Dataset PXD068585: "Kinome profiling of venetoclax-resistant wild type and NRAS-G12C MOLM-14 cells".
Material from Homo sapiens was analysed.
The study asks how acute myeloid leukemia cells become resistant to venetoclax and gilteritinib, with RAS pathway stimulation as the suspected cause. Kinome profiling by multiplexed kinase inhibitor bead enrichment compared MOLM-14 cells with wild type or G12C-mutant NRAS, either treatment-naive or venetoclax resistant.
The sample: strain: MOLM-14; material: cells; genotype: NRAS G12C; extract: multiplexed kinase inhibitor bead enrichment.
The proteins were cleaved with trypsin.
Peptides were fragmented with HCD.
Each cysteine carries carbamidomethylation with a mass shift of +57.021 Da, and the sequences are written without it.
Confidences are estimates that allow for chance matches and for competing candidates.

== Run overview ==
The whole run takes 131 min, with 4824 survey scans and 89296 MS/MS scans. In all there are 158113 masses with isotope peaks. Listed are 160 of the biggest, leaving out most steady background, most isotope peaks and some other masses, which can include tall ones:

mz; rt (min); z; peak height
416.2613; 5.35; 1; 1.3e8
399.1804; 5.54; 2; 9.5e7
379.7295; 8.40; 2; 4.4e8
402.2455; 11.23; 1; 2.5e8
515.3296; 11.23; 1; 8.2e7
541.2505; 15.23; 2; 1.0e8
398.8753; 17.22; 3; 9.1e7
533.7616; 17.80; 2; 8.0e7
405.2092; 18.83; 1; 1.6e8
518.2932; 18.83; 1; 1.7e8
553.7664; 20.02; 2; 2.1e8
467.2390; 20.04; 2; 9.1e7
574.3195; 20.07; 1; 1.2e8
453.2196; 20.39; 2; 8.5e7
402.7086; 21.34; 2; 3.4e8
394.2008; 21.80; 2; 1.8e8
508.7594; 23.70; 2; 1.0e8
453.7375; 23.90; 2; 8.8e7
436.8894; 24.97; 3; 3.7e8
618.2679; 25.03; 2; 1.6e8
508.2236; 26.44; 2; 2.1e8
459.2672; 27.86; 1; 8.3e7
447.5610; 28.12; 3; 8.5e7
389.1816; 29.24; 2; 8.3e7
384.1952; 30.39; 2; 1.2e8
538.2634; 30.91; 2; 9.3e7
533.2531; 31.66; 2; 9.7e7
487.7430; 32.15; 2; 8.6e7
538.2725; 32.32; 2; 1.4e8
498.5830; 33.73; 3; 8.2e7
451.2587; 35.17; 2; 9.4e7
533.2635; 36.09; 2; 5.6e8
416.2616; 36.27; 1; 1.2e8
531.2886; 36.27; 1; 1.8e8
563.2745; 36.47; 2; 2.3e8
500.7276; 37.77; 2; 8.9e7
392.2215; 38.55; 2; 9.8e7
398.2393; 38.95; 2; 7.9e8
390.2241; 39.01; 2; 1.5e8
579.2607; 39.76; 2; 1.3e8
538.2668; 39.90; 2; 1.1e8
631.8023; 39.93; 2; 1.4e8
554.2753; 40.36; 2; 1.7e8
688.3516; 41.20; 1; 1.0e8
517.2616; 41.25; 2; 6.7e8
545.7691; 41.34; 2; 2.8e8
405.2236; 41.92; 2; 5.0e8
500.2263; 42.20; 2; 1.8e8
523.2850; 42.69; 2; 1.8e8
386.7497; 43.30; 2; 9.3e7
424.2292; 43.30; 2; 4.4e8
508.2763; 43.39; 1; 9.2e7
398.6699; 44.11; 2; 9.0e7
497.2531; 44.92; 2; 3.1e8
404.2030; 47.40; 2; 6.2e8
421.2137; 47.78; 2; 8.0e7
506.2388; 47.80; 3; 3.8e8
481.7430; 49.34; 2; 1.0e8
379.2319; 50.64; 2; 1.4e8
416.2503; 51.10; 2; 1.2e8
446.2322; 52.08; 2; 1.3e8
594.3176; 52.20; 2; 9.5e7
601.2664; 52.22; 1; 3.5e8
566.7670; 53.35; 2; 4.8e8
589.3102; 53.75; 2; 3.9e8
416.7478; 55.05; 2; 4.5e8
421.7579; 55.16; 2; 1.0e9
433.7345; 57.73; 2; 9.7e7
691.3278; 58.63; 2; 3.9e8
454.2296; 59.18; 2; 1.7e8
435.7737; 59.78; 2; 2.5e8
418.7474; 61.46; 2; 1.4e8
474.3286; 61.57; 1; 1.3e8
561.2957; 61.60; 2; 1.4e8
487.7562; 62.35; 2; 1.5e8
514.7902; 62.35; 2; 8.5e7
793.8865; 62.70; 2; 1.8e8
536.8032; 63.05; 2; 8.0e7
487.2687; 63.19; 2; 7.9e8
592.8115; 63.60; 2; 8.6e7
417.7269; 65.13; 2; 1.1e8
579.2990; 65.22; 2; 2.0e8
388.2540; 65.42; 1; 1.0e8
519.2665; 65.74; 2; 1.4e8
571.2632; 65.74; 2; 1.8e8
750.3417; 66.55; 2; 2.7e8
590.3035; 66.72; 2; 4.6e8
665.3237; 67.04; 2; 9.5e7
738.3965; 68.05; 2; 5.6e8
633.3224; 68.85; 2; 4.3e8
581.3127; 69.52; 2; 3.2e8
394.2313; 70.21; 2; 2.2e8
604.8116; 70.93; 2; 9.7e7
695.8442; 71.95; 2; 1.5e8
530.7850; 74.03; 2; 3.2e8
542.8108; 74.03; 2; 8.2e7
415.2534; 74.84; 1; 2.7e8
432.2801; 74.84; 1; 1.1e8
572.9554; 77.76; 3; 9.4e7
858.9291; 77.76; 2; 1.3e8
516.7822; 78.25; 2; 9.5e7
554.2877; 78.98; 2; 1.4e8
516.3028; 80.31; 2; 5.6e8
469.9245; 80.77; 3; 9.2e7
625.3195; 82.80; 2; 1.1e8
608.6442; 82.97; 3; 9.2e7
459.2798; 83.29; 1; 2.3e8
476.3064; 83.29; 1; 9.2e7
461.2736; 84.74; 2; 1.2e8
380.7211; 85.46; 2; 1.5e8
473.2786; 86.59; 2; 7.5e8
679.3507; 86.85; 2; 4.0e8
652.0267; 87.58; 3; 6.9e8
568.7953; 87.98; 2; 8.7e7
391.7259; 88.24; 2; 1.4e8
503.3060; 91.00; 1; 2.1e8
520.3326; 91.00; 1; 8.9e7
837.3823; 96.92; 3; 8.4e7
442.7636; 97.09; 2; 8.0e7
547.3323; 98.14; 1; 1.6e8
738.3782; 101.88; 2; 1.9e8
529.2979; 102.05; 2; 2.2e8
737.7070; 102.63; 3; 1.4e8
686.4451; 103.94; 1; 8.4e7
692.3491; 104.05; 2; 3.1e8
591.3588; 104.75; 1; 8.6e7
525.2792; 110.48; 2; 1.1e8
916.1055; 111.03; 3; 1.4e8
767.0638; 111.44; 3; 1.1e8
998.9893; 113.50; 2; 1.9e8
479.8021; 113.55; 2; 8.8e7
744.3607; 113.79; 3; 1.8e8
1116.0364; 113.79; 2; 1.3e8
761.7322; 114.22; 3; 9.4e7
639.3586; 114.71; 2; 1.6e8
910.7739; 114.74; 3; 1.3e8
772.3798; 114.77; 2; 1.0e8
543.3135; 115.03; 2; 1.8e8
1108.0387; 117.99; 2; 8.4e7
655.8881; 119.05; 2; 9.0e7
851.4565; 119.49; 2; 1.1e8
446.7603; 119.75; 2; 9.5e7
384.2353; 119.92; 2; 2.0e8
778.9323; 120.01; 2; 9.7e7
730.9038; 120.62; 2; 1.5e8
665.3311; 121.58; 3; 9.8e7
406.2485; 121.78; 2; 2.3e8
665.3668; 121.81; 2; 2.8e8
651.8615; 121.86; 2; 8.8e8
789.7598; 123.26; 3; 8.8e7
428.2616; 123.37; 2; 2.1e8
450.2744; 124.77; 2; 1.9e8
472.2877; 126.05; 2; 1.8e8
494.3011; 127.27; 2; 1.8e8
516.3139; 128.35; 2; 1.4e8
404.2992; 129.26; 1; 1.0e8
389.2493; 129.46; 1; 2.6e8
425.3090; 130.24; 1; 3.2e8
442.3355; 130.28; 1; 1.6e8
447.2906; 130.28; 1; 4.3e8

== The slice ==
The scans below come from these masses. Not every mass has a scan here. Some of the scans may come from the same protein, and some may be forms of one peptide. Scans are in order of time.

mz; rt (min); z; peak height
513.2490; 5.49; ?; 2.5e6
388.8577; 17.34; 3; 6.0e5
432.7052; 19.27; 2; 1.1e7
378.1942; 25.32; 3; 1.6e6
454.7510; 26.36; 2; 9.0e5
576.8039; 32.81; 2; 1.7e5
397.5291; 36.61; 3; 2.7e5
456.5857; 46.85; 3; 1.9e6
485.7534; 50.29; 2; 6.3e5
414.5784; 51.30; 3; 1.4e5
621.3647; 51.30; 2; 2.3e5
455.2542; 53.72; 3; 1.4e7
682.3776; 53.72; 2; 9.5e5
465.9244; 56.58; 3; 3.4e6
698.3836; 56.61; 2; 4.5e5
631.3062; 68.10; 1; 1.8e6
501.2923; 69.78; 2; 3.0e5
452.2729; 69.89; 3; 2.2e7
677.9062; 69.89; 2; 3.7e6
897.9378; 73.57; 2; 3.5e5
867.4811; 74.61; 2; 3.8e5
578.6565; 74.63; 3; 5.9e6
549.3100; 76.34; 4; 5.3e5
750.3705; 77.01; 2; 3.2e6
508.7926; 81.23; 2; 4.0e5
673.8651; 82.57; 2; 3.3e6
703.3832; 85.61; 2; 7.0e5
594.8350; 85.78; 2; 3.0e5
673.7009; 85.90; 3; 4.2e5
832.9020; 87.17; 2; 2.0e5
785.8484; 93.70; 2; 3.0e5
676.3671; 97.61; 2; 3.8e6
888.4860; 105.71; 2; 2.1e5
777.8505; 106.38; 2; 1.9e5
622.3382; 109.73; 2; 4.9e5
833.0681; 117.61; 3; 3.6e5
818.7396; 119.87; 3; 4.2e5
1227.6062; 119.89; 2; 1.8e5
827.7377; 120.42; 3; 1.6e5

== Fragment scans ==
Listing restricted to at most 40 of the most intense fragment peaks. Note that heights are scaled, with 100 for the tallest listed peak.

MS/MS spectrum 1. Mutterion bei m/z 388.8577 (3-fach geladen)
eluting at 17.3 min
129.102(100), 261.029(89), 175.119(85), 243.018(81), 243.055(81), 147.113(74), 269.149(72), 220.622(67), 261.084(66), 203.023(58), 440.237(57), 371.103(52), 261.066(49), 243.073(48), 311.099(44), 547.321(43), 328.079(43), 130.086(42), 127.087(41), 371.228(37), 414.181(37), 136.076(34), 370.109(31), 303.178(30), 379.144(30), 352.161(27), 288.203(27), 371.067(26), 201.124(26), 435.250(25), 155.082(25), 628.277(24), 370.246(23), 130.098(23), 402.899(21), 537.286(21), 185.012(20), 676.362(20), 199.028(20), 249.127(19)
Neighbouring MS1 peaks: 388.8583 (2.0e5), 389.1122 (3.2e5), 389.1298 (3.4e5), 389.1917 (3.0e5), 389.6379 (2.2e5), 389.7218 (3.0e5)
Assignment: M[Dioxidation]LHVDPHQR
Certainty: 85%
Alternative assignments: none
Annotated peaks: 175.119: y1, 220.622: y3²⁺, 249.127: a2, 269.149: y4²⁺, 303.178: y2, 352.161: HVD internal, 414.181: b3, 440.237: y3, 537.286: y4, 628.277: b5

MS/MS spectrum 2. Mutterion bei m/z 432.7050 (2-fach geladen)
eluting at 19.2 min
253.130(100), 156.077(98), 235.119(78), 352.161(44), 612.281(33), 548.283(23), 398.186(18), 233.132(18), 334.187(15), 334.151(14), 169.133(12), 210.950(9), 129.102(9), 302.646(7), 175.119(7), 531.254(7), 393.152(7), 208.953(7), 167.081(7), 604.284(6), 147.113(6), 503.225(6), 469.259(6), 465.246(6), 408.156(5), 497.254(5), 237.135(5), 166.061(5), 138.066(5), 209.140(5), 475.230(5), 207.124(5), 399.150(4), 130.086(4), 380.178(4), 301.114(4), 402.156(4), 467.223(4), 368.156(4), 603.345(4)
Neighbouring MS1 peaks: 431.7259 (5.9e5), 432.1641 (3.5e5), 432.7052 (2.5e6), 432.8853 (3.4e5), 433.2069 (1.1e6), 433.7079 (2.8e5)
Assignment: M[Oxidation]LHVDPH
Certainty: 99%
Alternative assignments: none
Annotated peaks: 138.066: y1-H2O, 156.077: y1, 209.140: HV-CO internal, 233.132: a2, 235.119: y2-H2O, 237.135: HV internal, 253.130: y2, 302.646: y5²⁺, 334.187: b3-CH4SO, 352.161: HVD internal, 368.156: y3, 380.178: b3-H2O, 398.186: b3, 465.246: LHVD internal, 467.223: y4, 469.259: a4, 497.254: b4, 548.283: b5-CH4SO, 604.284: y5, 612.281: b5

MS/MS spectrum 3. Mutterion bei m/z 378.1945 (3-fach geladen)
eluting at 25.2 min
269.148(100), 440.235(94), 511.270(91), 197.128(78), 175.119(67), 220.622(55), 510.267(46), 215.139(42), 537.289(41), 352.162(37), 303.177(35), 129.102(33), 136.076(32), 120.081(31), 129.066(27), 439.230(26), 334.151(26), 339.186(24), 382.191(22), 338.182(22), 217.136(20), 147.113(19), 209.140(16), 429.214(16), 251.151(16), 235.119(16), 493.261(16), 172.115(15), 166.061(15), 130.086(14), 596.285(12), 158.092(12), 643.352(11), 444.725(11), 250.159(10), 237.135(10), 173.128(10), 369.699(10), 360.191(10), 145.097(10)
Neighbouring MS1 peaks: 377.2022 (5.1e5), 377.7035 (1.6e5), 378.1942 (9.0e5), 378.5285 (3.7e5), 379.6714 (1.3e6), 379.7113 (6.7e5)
Relative to scan 1, this peptide measures about 31.99 Da lighter. Shared peaks include that scan's y1, y2, y3, y3²⁺, y4 and y4²⁺. Shifted by that mass: scan 1's b3 to 382.191, b5 to 596.285.
Assignment: MLHVDPHQR
Certainty: 99%
Alternative assignments: none
Annotated peaks: 158.092: y1-NH3, 175.119: y1, 217.136: a2, 220.622: y3²⁺, 269.148: y4²⁺, 303.177: y2, 352.162: HVD internal, 382.191: b3, 440.235: y3, 444.725: y7²⁺, 537.289: y4, 596.285: b5

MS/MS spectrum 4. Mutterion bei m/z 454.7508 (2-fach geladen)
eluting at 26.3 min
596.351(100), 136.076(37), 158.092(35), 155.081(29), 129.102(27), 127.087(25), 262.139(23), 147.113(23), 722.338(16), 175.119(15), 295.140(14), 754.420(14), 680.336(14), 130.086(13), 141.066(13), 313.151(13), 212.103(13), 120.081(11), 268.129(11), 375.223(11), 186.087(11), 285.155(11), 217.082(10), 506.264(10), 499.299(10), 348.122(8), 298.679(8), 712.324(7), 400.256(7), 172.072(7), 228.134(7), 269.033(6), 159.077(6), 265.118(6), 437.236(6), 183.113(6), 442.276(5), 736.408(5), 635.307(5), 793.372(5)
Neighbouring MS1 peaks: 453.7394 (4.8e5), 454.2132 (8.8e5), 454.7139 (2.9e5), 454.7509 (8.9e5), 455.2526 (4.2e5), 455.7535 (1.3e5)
Assignment: GPGTPGPVAR
Certainty: 99%
Alternative assignments: none
Annotated peaks: 127.087: a2, 141.066: GT-H2O internal, 155.081: b2, 158.092: y1-NH3, 159.077: GT internal, 175.119: y1, 212.103: b3, 285.155: a4, 295.140: b4-H2O, 298.679: y6²⁺, 313.151: b4, 442.276: y4, 499.299: y5, 596.351: y6, 736.408: y8-H2O, 754.420: y8

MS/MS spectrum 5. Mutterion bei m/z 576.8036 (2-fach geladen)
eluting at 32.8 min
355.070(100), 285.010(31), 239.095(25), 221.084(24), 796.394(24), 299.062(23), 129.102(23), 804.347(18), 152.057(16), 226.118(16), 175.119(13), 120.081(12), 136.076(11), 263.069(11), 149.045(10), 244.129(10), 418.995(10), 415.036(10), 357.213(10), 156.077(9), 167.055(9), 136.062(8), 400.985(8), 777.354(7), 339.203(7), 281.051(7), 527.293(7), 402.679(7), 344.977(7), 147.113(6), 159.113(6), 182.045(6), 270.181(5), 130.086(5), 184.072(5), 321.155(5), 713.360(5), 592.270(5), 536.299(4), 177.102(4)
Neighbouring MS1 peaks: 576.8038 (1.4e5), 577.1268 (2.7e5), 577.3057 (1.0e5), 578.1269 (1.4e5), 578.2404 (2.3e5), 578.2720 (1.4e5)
Assignment: DKLPQSQLSH
Certainty: 50%
Alternative assignments: none
Annotated peaks: 156.077: y1, 226.118: b2-H2O, 244.129: b2, 339.203: b3-H2O, 357.213: b3, 796.394: y7

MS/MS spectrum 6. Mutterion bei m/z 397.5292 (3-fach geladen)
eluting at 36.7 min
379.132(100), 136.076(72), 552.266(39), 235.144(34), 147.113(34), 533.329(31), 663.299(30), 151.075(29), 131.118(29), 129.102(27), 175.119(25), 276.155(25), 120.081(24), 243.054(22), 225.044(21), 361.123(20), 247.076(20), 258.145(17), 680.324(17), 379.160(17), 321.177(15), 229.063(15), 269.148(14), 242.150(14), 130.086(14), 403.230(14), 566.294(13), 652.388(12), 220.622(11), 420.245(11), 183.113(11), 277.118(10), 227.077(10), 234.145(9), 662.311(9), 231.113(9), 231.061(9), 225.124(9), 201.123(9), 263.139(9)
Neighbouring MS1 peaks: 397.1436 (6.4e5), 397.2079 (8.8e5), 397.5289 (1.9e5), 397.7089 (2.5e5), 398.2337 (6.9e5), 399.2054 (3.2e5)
Assignment: unassigned

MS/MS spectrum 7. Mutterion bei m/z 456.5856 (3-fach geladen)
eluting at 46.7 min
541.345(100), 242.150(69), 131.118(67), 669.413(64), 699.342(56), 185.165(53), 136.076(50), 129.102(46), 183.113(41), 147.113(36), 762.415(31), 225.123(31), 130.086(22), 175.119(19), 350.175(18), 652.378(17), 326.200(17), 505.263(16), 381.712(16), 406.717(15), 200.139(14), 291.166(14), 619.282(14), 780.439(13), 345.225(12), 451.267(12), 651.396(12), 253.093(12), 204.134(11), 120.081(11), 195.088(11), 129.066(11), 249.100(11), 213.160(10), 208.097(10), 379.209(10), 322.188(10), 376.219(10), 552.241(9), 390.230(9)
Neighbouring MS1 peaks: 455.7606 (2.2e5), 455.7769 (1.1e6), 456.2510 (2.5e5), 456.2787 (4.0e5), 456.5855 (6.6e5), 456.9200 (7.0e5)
Assignment: QVLQHPW[Trp->Kynurenin]VTQK
Certainty: 35%
Alternative assignments: none
Annotated peaks: 129.102: y1-H2O, 130.086: y1-NH3, 147.113: y1, 200.139: a2, 376.219: y3, 381.712: y6²⁺, 451.267: b4-H2O, 505.263: y8-H2O²⁺, 762.415: y6

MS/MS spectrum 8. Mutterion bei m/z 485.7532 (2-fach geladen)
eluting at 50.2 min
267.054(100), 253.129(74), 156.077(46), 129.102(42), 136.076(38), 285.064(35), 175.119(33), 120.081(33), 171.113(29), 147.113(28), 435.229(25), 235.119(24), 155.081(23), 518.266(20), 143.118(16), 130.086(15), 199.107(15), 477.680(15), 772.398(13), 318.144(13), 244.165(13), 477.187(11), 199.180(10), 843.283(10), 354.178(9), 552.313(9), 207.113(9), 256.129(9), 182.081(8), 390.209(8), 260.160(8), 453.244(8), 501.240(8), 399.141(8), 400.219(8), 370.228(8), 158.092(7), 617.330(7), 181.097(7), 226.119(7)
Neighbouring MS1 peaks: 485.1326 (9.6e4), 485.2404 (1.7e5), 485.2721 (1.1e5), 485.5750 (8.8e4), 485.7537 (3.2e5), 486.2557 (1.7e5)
Assignment: TPGYVVTPH
Certainty: 99%
Alternative assignments: none
Annotated peaks: 136.076: imm(Y), 156.077: y1, 171.113: a2, 181.097: b2-H2O, 199.107: b2, 235.119: y2-H2O, 253.129: y2, 256.129: b3, 318.144: PGY internal, 354.178: y3, 435.229: y8²⁺, 453.244: y4, 518.266: b5, 552.313: y5, 617.330: b6, 772.398: y7

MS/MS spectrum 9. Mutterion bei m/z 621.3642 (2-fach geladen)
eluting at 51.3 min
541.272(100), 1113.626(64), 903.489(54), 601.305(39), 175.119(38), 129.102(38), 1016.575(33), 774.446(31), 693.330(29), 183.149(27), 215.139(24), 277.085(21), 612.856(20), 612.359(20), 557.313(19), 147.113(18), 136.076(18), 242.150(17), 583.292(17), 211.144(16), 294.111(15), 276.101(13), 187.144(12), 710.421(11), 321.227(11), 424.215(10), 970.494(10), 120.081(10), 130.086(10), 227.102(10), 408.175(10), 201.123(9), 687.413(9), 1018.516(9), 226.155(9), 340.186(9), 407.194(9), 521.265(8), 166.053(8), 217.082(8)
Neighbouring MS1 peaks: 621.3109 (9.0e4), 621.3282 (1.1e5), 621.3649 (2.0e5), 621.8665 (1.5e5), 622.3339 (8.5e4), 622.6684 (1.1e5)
Assignment: KPIESSILAQR
Certainty: 99%
Alternative assignments: none
Annotated peaks: 175.119: y1, 226.155: b2, 321.227: b3-H2O, 340.186: PIE internal, 557.313: y10²⁺, 612.359: precursor-H2O²⁺, 612.856: precursor-NH3²⁺, 687.413: y6, 774.446: y7, 903.489: y8, 1016.575: y9, 1113.626: y10

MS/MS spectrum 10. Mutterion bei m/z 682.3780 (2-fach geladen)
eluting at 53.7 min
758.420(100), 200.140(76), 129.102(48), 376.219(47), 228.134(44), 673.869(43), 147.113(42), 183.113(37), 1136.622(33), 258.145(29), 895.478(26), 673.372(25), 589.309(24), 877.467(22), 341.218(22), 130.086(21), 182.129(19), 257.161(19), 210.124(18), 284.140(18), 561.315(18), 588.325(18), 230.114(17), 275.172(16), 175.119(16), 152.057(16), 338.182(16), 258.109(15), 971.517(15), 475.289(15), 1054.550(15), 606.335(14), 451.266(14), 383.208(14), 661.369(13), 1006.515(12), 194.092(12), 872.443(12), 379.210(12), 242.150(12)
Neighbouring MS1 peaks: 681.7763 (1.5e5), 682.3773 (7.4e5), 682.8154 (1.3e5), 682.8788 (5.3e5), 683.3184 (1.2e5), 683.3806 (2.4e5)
Assignment: QVLQHPWVTQK
Certainty: 99%
Alternative assignments: none
Annotated peaks: 129.102: y1-H2O, 130.086: y1-NH3, 147.113: y1, 200.140: a2, 210.124: b2-H2O, 228.134: b2, 230.114: TQ internal, 242.150: LQ internal, 257.161: y2-H2O, 258.145: y2-NH3, 275.172: y2, 284.140: PW internal, 341.218: b3, 376.219: y3, 379.210: LQH internal, 383.208: PWV internal, 451.266: b4-H2O, 475.289: y4, 588.325: b5-H2O, 589.309: b5-NH3, 606.335: b5, 661.369: y5, 673.372: precursor-H2O²⁺, 673.869: precursor-NH3²⁺, 758.420: y6, 872.443: b7-NH3, 877.467: y7-H2O, 895.478: y7, 971.517: b8-NH3, 1006.515: y8-NH3, 1136.622: y9

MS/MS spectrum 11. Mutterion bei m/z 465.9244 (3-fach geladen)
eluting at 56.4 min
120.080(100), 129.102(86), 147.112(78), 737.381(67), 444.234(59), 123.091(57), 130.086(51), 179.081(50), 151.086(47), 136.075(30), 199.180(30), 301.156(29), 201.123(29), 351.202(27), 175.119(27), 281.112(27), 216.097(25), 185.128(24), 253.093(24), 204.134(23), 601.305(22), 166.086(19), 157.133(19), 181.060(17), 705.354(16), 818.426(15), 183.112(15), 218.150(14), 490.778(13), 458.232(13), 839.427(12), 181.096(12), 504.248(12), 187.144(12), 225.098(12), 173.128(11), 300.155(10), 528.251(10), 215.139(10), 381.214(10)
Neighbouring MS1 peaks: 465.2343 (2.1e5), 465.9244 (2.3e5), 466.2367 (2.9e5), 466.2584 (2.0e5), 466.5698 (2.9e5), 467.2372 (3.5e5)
Assignment: SQLSHQDLQLVK
Certainty: 65%
Alternative assignments: none
Annotated peaks: 129.102: y1-H2O, 130.086: y1-NH3, 147.112: y1, 216.097: b2, 490.778: y8²⁺

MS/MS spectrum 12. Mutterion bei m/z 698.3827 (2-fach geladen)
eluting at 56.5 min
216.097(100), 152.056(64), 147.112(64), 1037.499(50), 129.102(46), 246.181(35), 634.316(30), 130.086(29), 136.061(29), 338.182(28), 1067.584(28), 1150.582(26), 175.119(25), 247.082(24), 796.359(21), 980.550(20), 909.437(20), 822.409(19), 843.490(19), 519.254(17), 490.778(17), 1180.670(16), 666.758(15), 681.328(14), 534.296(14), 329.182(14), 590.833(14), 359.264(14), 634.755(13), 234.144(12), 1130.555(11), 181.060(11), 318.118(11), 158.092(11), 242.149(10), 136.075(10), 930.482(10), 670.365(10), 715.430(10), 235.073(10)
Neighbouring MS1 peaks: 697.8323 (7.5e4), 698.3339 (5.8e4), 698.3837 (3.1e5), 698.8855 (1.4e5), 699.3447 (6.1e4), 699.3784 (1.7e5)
Assignment: SQLSHQDLQLVK
Certainty: 99%
Alternative assignments: none
Annotated peaks: 129.102: y1-H2O, 130.086: y1-NH3, 147.112: y1, 216.097: b2, 242.149: QL internal, 246.181: y2, 329.182: b3, 338.182: LSH internal, 359.264: y3, 490.778: y8²⁺, 519.254: b9²⁺, 534.296: y9²⁺, 590.833: y10²⁺, 681.328: b6, 715.430: y6, 796.359: b7, 843.490: y7, 909.437: b8, 980.550: y8, 1037.499: b9, 1067.584: y9, 1150.582: b10, 1180.670: y10

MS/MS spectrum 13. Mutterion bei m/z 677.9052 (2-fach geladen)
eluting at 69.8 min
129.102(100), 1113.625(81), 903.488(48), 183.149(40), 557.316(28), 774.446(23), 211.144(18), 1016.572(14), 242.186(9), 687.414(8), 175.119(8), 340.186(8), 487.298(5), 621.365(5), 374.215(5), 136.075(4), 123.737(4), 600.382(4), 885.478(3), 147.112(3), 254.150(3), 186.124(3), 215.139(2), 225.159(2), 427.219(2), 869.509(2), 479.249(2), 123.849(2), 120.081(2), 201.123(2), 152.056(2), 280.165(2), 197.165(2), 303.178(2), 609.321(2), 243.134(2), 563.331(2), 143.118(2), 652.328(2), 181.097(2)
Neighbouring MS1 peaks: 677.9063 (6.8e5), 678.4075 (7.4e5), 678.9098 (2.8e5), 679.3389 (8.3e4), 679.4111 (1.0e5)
Against scan 9, the neutral mass is about 113.08 Da heavier. Recurring here: scan 9's y1, y6, y7, y8, y9, y10 and y10²⁺.
Assignment: LKPIESSILAQR
Certainty: 99%
Alternative assignments: none
Annotated peaks: 175.119: y1, 183.149: PI-CO internal, 201.123: SI internal, 211.144: PI internal, 215.139: IE-CO internal, 225.159: b2-NH3, 242.186: b2, 243.134: IE internal, 303.178: y2, 340.186: PIE internal, 374.215: y3, 427.219: PIES internal, 487.298: y4, 557.316: y10²⁺, 600.382: y5, 621.365: y11²⁺, 687.414: y6, 774.446: y7, 885.478: y8-H2O, 903.488: y8, 1016.572: y9, 1113.625: y10

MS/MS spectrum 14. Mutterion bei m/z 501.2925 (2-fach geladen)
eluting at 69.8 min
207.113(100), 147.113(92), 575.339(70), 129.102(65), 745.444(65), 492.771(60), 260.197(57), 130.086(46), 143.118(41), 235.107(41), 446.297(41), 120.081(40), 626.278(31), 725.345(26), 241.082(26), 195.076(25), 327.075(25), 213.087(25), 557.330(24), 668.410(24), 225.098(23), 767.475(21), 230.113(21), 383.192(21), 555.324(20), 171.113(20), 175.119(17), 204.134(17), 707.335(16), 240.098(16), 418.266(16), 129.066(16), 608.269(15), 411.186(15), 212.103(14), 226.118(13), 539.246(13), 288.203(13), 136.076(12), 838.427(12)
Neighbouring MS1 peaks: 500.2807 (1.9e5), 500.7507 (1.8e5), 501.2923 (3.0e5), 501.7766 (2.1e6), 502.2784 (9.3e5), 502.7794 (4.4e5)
Assignment: SFVLHTIGK
Certainty: 99%
Alternative assignments: none
Annotated peaks: 120.081: imm(F), 129.102: y1-H2O, 130.086: y1-NH3, 147.113: y1, 204.134: y2, 207.113: a2, 235.107: b2, 418.266: y4, 555.324: y5, 668.410: y6, 767.475: y7

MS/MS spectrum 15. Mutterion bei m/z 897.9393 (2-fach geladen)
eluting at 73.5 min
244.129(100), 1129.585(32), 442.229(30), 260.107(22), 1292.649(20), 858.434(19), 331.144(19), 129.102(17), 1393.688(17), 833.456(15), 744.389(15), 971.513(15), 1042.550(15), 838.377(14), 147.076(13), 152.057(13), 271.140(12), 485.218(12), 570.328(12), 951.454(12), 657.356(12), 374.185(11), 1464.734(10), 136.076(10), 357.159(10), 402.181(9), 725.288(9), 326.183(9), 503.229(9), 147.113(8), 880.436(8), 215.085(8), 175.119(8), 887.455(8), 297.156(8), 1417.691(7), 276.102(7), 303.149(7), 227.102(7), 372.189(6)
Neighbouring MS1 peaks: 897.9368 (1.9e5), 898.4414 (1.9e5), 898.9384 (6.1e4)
Assignment: GAMAATYSALNSSKPTPQ
Certainty: 99%
Alternative assignments: none
Annotated peaks: 136.076: imm(Y), 147.076: y1, 227.102: y2-NH3, 244.129: y2, 260.107: b3, 303.149: a4, 331.144: b4, 374.185: a5, 402.181: b5, 442.229: y4, 485.218: b6-H2O, 503.229: b6, 570.328: y5, 657.356: y6, 744.389: y7, 858.434: y8, 971.513: y9, 1042.550: y10, 1129.585: y11, 1292.649: y12, 1393.688: y13, 1464.734: y14

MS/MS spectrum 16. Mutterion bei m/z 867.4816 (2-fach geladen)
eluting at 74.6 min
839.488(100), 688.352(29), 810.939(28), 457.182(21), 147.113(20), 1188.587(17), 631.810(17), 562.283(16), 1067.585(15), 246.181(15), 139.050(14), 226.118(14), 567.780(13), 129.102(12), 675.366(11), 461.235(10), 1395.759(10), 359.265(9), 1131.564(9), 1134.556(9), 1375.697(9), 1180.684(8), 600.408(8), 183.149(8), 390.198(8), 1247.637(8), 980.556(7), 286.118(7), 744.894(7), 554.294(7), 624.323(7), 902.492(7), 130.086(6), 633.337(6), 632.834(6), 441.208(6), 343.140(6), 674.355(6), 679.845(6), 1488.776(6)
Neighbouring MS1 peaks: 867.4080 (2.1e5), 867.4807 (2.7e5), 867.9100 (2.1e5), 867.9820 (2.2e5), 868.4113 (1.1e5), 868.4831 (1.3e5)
Compared with scan 12, the neutral mass is about 338.20 Da heavier. The peaks in common include scan 12's y1, y2, y3, y8 and y9. Shifted by that mass, divided by the ion's charge: that scan's b2 to 554.294 (b5 here), b7 to 1134.556 (b10 here), b8 to 1247.637 (b11 here), b9 to 1375.697 (b12 here), b9²⁺ to 688.352 (b12²⁺ here).
Assignment: LPQSQLSHQDLQLVK
Certainty: 99%
Alternative assignments: none
Annotated peaks: 129.102: y1-H2O, 130.086: y1-NH3, 147.113: y1, 183.149: a2, 226.118: PQ internal, 246.181: y2, 359.265: y3, 441.208: PQSQ internal, 554.294: b5, 567.780: b10²⁺, 600.408: y5, 624.323: b11²⁺, 679.845: b12-NH3²⁺, 688.352: b12²⁺, 744.894: b13²⁺, 810.939: y14²⁺, 980.556: y8, 1067.585: y9, 1134.556: b10, 1247.637: b11, 1375.697: b12, 1395.759: y12, 1488.776: b13

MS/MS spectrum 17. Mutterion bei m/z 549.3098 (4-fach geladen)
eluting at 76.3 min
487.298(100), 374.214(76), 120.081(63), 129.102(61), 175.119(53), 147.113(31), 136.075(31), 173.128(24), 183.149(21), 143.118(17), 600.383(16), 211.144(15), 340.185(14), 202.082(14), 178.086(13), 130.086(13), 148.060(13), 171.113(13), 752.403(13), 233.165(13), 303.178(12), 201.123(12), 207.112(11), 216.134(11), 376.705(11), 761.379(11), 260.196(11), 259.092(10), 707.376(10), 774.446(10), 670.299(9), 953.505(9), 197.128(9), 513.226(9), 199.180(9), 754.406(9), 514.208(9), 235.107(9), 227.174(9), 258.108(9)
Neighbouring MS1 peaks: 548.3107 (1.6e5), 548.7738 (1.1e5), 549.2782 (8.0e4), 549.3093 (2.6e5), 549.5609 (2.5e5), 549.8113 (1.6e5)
Relative to scan 13, this peptide measures about 839.41 Da heavier. Recurring here: that scan's y1, y2, y3, y4, y5 and y7.
Assignment: NSSKPTPQLKPIESSILAQR
Certainty: 90%
Alternative assignments: none
Annotated peaks: 175.119: y1, 202.082: b2, 303.178: y2, 340.185: PIE internal, 374.214: y3, 487.298: y4, 600.383: y5, 754.406: b14²⁺, 774.446: y7, 953.505: b9

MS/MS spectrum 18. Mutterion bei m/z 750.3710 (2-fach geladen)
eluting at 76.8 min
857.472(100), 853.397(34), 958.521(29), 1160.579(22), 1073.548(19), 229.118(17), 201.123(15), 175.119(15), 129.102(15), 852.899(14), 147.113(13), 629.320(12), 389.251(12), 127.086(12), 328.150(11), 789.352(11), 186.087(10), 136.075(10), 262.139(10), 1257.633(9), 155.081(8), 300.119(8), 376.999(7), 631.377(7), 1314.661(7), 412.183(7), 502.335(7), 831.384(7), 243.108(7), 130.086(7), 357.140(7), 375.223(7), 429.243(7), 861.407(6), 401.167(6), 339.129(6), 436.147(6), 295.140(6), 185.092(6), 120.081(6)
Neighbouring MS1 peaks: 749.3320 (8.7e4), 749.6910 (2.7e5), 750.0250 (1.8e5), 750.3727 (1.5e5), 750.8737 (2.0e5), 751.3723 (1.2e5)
Assignment: ANGPSDTPEEILTR
Certainty: 99%
Alternative assignments: none
Annotated peaks: 127.086: GP-CO internal, 155.081: GP internal, 175.119: y1, 185.092: PS internal, 186.087: b2, 243.108: b3, 300.119: PSD internal, 328.150: TPE internal, 357.140: GPSD internal, 389.251: y3, 401.167: PSDT internal, 429.243: y7²⁺, 502.335: y4, 629.320: y11²⁺, 631.377: y5, 857.472: y7, 958.521: y8, 1073.548: y9, 1160.579: y10, 1257.633: y11, 1314.661: y12

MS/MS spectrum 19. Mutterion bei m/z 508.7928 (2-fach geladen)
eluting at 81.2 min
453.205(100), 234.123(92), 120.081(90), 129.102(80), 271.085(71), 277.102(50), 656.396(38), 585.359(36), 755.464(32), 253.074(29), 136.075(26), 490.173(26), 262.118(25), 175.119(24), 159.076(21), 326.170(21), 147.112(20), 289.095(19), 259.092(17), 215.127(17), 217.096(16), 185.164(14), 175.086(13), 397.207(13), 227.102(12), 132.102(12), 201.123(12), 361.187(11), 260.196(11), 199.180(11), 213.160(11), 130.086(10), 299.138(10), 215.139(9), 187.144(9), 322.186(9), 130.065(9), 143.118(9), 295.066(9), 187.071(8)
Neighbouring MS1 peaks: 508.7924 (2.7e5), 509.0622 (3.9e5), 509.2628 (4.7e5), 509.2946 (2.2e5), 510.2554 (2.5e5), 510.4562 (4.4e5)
Assignment: NFVAPEVLK
Certainty: 99%
Alternative assignments: none
Annotated peaks: 120.081: imm(F), 129.102: y1-H2O, 130.086: y1-NH3, 147.112: y1, 234.123: a2, 260.196: y2, 262.118: b2, 326.170: PEV internal, 361.187: b3, 397.207: VAPE internal, 585.359: y5, 656.396: y6, 755.464: y7

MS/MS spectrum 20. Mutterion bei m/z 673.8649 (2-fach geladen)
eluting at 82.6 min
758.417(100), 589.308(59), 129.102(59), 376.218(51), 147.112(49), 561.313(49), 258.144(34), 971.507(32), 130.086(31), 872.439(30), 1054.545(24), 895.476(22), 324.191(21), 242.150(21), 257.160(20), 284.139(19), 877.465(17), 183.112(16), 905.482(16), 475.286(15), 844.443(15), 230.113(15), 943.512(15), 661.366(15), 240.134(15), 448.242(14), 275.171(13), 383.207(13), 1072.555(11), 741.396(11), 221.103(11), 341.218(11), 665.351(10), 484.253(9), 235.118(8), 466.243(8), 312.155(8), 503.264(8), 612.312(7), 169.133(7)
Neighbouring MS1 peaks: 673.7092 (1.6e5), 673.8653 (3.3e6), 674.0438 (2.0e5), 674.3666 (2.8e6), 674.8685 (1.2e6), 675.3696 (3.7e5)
Against scan 10, the neutral mass is about 17.03 Da lighter. Shared peaks include that scan's y1, y2, y3, y4, y5, y6 and y7. Moved by the same mass: scan 10's b3 to 324.191, b5 to 589.308.
Assignment: [Gln->pyro-Glu]-QVLQHPWVTQK
Certainty: 99%
Alternative assignments: none
Annotated peaks: 129.102: y1-H2O, 130.086: y1-NH3, 147.112: y1, 183.112: a2, 230.113: TQ internal, 235.118: HP internal, 242.150: LQ internal, 257.160: y2-H2O, 258.144: y2-NH3, 275.171: y2, 284.139: PW internal, 324.191: b3, 341.218: VLQ internal, 376.218: y3, 383.207: PWV internal, 448.242: y7²⁺, 475.286: y4, 484.253: PWVT internal, 503.264: y8-H2O²⁺, 561.313: a5, 589.308: b5, 612.312: PWVTQ internal, 661.366: y5, 665.351: precursor-NH3²⁺, 741.396: y6-NH3, 758.417: y6, 844.443: a7, 872.439: b7, 877.465: y7-H2O, 895.476: y7, 943.512: a8, 971.507: b8, 1054.545: b9-H2O, 1072.555: b9

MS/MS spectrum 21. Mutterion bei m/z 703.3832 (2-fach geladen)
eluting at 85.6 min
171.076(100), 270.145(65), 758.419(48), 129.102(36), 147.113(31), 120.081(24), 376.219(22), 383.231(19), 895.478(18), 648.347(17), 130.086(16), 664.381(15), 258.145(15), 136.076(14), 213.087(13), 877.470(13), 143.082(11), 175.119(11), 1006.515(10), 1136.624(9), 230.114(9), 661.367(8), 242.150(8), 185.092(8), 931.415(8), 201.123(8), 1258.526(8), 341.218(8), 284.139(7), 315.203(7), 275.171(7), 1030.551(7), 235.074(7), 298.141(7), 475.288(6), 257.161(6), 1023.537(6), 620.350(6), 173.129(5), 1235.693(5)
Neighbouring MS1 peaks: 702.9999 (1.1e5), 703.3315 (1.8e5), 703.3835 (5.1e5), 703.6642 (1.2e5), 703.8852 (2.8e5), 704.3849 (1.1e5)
Against scan 10, the neutral mass is about 42.01 Da heavier. Shared peaks include scan 10's y1, y2, y3, y4, y5, y6, y7 and y9. Shifted by that mass: that scan's b2 to 270.145, b3 to 383.231, b5 to 648.347.
Assignment: [Acetyl]-QVLQHPWVTQK
Certainty: 90%
Alternative assignments: none
Annotated peaks: 129.102: y1-H2O, 130.086: y1-NH3, 143.082: a1, 147.113: y1, 171.076: b1, 173.129: VT-CO internal, 201.123: VT internal, 230.114: TQ internal, 242.150: a2, 257.161: y2-H2O, 258.145: y2-NH3, 270.145: b2, 275.171: y2, 284.139: PW internal, 341.218: VLQ internal, 376.219: y3, 383.231: b3, 475.288: y4, 620.350: a5, 648.347: b5, 661.367: y5, 758.419: y6, 877.470: y7-H2O, 895.478: y7, 1006.515: y8-NH3, 1023.537: y8, 1030.551: b8, 1136.624: y9, 1235.693: y10

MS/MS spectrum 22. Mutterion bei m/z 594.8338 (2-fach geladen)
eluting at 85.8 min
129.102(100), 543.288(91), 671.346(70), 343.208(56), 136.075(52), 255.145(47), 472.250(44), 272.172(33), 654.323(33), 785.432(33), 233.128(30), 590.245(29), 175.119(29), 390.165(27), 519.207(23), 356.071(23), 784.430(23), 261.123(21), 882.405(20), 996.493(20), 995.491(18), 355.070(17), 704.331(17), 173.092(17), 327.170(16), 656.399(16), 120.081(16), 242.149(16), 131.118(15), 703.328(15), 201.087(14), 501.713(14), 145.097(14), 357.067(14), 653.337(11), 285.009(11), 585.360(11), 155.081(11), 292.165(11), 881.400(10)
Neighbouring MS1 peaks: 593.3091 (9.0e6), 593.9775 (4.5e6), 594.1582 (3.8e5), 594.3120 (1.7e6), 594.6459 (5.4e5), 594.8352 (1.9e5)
Assignment: TANFVAPEVLK
Certainty: 75%
Alternative assignments: none
Annotated peaks: 120.081: imm(F), 129.102: y1-H2O, 145.097: a2, 155.081: b2-H2O, 173.092: b2, 585.360: y5, 656.399: y6

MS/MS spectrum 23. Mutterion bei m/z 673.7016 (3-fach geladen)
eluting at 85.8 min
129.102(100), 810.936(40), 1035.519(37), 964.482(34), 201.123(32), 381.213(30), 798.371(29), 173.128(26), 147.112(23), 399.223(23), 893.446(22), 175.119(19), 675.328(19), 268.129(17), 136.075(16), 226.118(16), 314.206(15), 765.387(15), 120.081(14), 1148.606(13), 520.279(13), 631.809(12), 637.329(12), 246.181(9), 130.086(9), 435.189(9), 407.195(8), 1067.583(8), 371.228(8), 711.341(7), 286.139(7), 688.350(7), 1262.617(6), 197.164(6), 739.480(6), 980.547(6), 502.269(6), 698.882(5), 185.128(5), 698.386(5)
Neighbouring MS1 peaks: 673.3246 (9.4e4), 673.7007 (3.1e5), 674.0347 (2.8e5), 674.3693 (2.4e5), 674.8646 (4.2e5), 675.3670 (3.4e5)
Assignment: [Acetyl]-DKLPQSQLSHQDLQLVK
Certainty: 35%
Alternative assignments: none
Annotated peaks: 129.102: y1-H2O, 130.086: y1-NH3, 147.112: y1, 246.181: y2, 268.129: b2-H2O, 286.139: b2, 371.228: a3, 381.213: b3-H2O, 399.223: b3, 520.279: b9²⁺, 698.386: y12²⁺, 698.882: y12²⁺ iso1, 810.936: y14²⁺, 980.547: y8, 1067.583: y9

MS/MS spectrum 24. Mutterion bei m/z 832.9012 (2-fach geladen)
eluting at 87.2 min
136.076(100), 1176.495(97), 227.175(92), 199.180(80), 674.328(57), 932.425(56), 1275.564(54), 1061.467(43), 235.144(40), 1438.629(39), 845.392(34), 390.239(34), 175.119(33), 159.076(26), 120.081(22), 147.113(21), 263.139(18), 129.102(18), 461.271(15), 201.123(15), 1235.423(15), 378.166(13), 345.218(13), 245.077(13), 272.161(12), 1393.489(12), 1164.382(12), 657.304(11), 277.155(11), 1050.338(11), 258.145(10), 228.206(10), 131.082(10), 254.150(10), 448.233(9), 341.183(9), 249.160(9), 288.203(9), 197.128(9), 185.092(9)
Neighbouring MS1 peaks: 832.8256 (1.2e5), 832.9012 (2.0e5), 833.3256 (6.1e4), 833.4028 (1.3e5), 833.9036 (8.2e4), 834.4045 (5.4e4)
Assignment: ILYVDESGNPECLR
Certainty: 99%
Alternative assignments: none
Annotated peaks: 136.076: imm(Y), 175.119: y1, 199.180: a2, 227.175: b2, 235.144: YV-CO internal, 245.077: DE internal, 249.160: LY-CO internal, 263.139: YV internal, 277.155: LY internal, 288.203: y2, 378.166: YVD internal, 390.239: b3, 448.233: y3, 657.304: y5-NH3, 674.328: y5, 845.392: y7, 932.425: y8, 1061.467: y9, 1176.495: y10, 1275.564: y11, 1438.629: y12

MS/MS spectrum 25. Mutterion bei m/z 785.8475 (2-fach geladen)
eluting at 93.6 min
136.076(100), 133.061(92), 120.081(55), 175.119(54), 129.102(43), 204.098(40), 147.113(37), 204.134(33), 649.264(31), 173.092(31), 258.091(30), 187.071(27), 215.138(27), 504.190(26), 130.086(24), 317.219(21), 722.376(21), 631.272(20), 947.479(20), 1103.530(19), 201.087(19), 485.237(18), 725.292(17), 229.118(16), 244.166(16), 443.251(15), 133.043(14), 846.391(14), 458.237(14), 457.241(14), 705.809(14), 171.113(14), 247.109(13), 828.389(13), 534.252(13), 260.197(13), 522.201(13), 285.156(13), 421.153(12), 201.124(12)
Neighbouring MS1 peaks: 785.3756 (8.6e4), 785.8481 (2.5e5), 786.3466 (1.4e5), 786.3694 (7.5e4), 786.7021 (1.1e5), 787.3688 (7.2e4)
Assignment: AENGLLM[Oxidation]TPCYTAN
Certainty: 90%
Alternative assignments: none
Annotated peaks: 133.043: imm(C(cam)), 133.061: y1, 136.076: imm(Y), 173.092: a2, 187.071: y2-NH3, 201.087: b2, 204.098: y2, 285.156: NGL internal, 421.153: PCY internal, 457.241: a5, 485.237: b5, 522.201: TPCY internal, 725.292: y6, 828.389: b8-H2O

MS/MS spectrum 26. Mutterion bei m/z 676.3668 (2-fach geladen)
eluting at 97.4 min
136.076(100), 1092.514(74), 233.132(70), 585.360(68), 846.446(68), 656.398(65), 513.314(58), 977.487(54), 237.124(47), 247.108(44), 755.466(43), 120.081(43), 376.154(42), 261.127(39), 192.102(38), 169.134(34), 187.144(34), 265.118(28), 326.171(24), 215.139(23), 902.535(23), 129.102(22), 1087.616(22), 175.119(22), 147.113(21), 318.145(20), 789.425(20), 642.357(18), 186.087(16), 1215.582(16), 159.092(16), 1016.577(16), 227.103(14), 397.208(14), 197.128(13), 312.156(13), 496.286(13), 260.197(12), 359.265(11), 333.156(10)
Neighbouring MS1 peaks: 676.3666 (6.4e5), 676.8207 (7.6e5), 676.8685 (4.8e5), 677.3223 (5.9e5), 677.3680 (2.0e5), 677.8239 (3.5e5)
Relative to scan 19, the neutral mass is about 335.15 Da heavier. The peaks in common include that scan's y1, y2, y5, y6 and y7.
Assignment: YTANFVAPEVLK
Certainty: 99%
Alternative assignments: none
Annotated peaks: 120.081: imm(F), 129.102: y1-H2O, 136.076: imm(Y), 147.113: y1, 186.087: AN internal, 227.103: PE internal, 237.124: a2, 247.108: b2-H2O, 260.197: y2, 265.118: b2, 318.145: b3-H2O, 326.171: PEV internal, 333.156: ANF internal, 359.265: y3, 397.208: VAPE internal, 585.360: y5, 656.398: y6, 755.466: y7, 902.535: y8, 1016.577: y9, 1087.616: y10

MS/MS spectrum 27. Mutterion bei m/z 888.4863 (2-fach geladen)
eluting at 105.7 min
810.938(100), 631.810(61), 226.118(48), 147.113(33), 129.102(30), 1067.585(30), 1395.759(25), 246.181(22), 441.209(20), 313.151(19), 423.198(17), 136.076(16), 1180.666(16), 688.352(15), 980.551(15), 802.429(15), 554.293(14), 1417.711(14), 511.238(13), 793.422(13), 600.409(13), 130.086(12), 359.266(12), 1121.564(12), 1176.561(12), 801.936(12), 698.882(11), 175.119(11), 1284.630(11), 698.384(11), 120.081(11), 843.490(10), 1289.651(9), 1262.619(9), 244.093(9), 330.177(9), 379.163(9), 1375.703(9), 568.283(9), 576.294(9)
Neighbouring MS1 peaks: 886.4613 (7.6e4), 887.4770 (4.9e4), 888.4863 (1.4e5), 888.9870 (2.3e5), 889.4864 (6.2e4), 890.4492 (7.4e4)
Compared with scan 16, this peptide measures about 42.01 Da heavier. Recurring here: scan 16's y1, y2, y3, y5, y8, y9, y12 and y14²⁺. Shifted by that mass: that scan's b10 to 1176.561, b11 to 1289.651, b12 to 1417.711.
Assignment: [Acetyl]-LPQSQLSHQDLQLVK
Certainty: 90%
Alternative assignments: none
Annotated peaks: 129.102: y1-H2O, 130.086: y1-NH3, 147.113: y1, 226.118: PQ internal, 244.093: QD internal, 246.181: y2, 313.151: PQS internal, 359.266: y3, 441.209: PQSQ internal, 554.293: PQSQL internal, 600.409: y5, 698.384: y12²⁺, 698.882: y12²⁺ iso1, 801.936: y14-H2O²⁺, 802.429: y14-NH3²⁺, 810.938: y14²⁺, 843.490: y7, 980.551: y8, 1067.585: y9, 1176.561: b10, 1180.666: y10, 1289.651: b11, 1395.759: y12, 1417.711: b12

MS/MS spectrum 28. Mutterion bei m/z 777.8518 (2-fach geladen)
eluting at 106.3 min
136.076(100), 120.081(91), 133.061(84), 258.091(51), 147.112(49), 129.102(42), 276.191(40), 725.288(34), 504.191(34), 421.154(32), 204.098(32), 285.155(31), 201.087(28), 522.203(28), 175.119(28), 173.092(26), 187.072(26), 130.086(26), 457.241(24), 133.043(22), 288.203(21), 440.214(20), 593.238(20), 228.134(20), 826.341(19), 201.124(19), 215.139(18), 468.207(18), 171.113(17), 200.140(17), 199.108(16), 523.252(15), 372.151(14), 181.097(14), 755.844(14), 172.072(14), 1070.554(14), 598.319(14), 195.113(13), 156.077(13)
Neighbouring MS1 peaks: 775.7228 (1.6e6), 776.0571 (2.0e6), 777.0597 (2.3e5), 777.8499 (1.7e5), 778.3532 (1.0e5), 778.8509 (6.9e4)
Compared with scan 25, this peptide measures about 15.99 Da lighter. Shared peaks include that scan's b2, y1, y2 and y6.
Assignment: AENGLLMTPCYTAN
Certainty: 99%
Alternative assignments: none
Annotated peaks: 133.043: imm(C(cam)), 133.061: y1, 136.076: imm(Y), 173.092: a2, 187.072: y2-NH3, 201.087: b2, 204.098: y2, 285.155: NGL internal, 372.151: b4, 421.154: PCY internal, 468.207: y4, 522.203: TPCY internal, 593.238: PCYTA internal, 598.319: b6, 725.288: y6, 826.341: y7

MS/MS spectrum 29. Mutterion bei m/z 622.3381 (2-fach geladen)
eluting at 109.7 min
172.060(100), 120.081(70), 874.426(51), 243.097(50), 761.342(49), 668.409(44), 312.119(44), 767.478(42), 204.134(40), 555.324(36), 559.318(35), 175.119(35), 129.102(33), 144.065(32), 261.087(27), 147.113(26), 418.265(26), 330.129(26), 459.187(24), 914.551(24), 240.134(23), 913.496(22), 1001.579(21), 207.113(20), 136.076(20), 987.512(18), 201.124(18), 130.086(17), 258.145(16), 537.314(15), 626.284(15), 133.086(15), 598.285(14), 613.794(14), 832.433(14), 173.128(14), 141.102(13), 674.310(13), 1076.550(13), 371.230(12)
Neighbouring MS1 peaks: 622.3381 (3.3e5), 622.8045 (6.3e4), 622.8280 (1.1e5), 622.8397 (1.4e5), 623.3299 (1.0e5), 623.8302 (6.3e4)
Compared with scan 14, the neutral mass is about 242.09 Da heavier. Shared peaks include that scan's y1, y2, y4, y5, y6 and y7.
Assignment: [Acetyl]-EASFVLHTIGK
Certainty: 90%
Alternative assignments: none
Annotated peaks: 120.081: imm(F), 129.102: y1-H2O, 130.086: y1-NH3, 144.065: a1, 147.113: y1, 172.060: b1, 204.134: y2, 243.097: b2, 312.119: b3-H2O, 330.129: b3, 418.265: y4, 459.187: b4-H2O, 537.314: y5-H2O, 555.324: y5, 668.409: y6, 767.478: y7, 914.551: y8, 1001.579: y9

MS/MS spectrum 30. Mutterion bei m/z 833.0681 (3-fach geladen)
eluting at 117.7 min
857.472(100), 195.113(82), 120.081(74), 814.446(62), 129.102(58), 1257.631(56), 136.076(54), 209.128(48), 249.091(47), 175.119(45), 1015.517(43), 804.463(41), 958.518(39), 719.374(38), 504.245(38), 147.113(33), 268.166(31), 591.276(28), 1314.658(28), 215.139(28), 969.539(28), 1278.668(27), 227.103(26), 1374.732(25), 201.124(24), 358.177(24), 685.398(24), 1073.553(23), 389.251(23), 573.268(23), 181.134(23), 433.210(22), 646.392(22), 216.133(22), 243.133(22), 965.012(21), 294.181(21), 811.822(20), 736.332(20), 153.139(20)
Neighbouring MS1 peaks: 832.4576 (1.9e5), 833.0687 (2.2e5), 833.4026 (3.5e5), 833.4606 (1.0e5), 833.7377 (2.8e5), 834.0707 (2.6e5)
Against scan 18, the neutral mass is about 997.46 Da heavier. Shared peaks include scan 18's y1, y3, y7, y8, y9, y11 and y12.
Assignment: TM[Oxidation]LAGYTPFANGPSDTPEEILTR
Certainty: 90%
Alternative assignments: none
Annotated peaks: 120.081: imm(F), 136.076: imm(Y), 175.119: y1, 249.091: b2, 389.251: y3, 433.210: b4, 736.332: b7-H2O, 857.472: y7, 958.518: y8, 1073.553: y9, 1257.631: y11, 1314.658: y12

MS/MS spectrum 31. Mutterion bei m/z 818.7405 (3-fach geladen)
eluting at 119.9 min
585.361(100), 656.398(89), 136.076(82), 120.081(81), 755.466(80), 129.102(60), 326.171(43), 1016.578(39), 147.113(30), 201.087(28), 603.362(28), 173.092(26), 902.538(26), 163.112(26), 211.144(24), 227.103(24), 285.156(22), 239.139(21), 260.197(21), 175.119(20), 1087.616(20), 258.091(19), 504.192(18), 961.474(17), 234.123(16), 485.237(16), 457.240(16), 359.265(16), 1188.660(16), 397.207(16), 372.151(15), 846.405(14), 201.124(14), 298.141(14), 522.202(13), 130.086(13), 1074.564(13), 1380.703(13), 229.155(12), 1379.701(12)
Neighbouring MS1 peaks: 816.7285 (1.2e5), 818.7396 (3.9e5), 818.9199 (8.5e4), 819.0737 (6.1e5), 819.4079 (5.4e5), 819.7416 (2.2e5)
Relative to scan 25, the neutral mass is about 883.52 Da heavier. The peaks in common include that scan's b2 and b5. Shifted by that mass: that scan's y1 to 1016.578 (y9 here), y2 to 1087.616 (y10 here).
Assignment: AENGLLM[Oxidation]TPCYTANFVAPEVLK
Certainty: 99%
Alternative assignments: none
Annotated peaks: 120.081: imm(F), 129.102: y1-H2O, 130.086: y1-NH3, 136.076: imm(Y), 147.113: y1, 173.092: a2, 201.087: b2, 227.103: PE internal, 258.091: PC internal, 260.197: y2, 285.156: NGL internal, 298.141: APE internal, 326.171: PEV internal, 359.265: y3, 372.151: b4, 397.207: VAPE internal, 457.240: a5, 485.237: b5, 522.202: TPCY internal, 585.361: y5, 656.398: y6, 755.466: y7, 846.405: b8, 902.538: y8, 1016.578: y9, 1087.616: y10, 1188.660: y11

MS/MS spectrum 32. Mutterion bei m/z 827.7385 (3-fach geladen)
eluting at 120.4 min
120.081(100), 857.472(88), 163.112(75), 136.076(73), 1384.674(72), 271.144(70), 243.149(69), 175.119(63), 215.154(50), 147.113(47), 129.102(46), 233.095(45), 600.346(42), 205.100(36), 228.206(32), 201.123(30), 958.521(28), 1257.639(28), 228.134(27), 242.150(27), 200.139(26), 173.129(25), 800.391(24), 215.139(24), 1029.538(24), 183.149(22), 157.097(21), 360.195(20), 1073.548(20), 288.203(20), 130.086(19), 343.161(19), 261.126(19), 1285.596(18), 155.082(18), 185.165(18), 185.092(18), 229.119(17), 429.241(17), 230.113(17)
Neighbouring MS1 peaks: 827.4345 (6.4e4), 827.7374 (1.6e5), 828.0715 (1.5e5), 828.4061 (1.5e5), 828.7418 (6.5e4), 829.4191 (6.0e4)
Relative to scan 30, the neutral mass is about 15.99 Da lighter. Shared peaks include that scan's y1, y7, y8, y9 and y11. Shifted by that mass: scan 30's b2 to 233.095.
Assignment: TMLAGYTPFANGPSDTPEEILTR
Certainty: 90%
Alternative assignments: none
Annotated peaks: 120.081: imm(F), 136.076: imm(Y), 175.119: y1, 205.100: a2, 233.095: b2, 242.150: LAG internal, 429.241: y7²⁺, 857.472: y7, 958.521: y8, 1073.548: y9, 1257.639: y11

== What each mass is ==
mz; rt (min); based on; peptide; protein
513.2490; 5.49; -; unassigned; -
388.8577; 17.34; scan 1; M[Dioxidation]LHVDPHQR; RPS6KA1 (or a close relative)
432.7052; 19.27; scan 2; M[Oxidation]LHVDPH; RPS6KA1 (or a close relative)
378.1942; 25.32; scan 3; MLHVDPHQR; RPS6KA1 (or a close relative)
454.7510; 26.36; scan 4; GPGTPGPVAR; ARL6IP6
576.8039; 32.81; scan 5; DKLPQSQLSH (uncertain); RPS6KA1, if the peptide is right
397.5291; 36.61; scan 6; unassigned; -
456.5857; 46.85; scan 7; QVLQHPW[Trp->Kynurenin]VTQK (only a guess); RPS6KA1, if the peptide is right
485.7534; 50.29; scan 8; TPGYVVTPH; QARS1
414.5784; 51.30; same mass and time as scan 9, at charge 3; KPIESSILAQR; RPS6KA1
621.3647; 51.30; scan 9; KPIESSILAQR; RPS6KA1
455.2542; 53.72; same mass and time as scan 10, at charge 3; QVLQHPWVTQK; RPS6KA1
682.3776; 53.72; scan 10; QVLQHPWVTQK; RPS6KA1
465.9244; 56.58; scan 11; SQLSHQDLQLVK (uncertain); RPS6KA1, if the peptide is right
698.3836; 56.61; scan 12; SQLSHQDLQLVK; RPS6KA1
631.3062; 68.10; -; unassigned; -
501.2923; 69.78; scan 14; SFVLHTIGK; RPS6KA1
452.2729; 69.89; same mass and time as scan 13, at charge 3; LKPIESSILAQR; RPS6KA1
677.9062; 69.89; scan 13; LKPIESSILAQR; RPS6KA1
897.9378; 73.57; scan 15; GAMAATYSALNSSKPTPQ; RPS6KA1
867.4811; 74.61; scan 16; LPQSQLSHQDLQLVK; RPS6KA1
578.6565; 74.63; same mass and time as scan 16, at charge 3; LPQSQLSHQDLQLVK; RPS6KA1
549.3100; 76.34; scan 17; NSSKPTPQLKPIESSILAQR; RPS6KA1
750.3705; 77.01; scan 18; ANGPSDTPEEILTR; RPS6KA1
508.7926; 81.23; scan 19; NFVAPEVLK; RPS6KA1 (or a close relative)
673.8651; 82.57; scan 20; [Gln->pyro-Glu]-QVLQHPWVTQK; RPS6KA1
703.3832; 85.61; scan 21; [Acetyl]-QVLQHPWVTQK; RPS6KA1
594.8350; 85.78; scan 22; TANFVAPEVLK (uncertain); RPS6KA1 (or a close relative), if the peptide is right
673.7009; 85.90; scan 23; [Acetyl]-DKLPQSQLSHQDLQLVK (only a guess); RPS6KA1, if the peptide is right
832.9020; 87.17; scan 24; ILYVDESGNPECLR; RPS6KA1
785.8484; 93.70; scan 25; AENGLLM[Oxidation]TPCYTAN; RPS6KA1 (or a close relative)
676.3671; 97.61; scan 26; YTANFVAPEVLK; RPS6KA1 (or a close relative)
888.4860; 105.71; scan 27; [Acetyl]-LPQSQLSHQDLQLVK; RPS6KA1
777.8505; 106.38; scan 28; AENGLLMTPCYTAN; RPS6KA1 (or a close relative)
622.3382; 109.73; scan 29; [Acetyl]-EASFVLHTIGK; RPS6KA1
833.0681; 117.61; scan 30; TM[Oxidation]LAGYTPFANGPSDTPEEILTR; RPS6KA1
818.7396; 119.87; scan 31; AENGLLM[Oxidation]TPCYTANFVAPEVLK; RPS6KA1 (or a close relative)
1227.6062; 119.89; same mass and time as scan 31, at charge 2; AENGLLM[Oxidation]TPCYTANFVAPEVLK; RPS6KA1 (or a close relative)
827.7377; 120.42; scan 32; TMLAGYTPFANGPSDTPEEILTR; RPS6KA1

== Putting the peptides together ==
- Scans 1, 2, 3, 9, 10, 12, 13, 14, 15, 16, 17, 18, 19, 20, 21, 24, 25, 26, 27, 28, 29, 30, 31 and 32: 18 peptides of Ribosomal protein S6 kinase alpha-1 (RPS6KA1, Q15418). These scans cover residues 511-521, 541-554, 566-587, 606-628, 655-663, 668-678 and 681-725 of its 735 residues. 6 of the peptides could also come from a close relative. Scans 5, 7, 11, 22 and 23 may belong here too.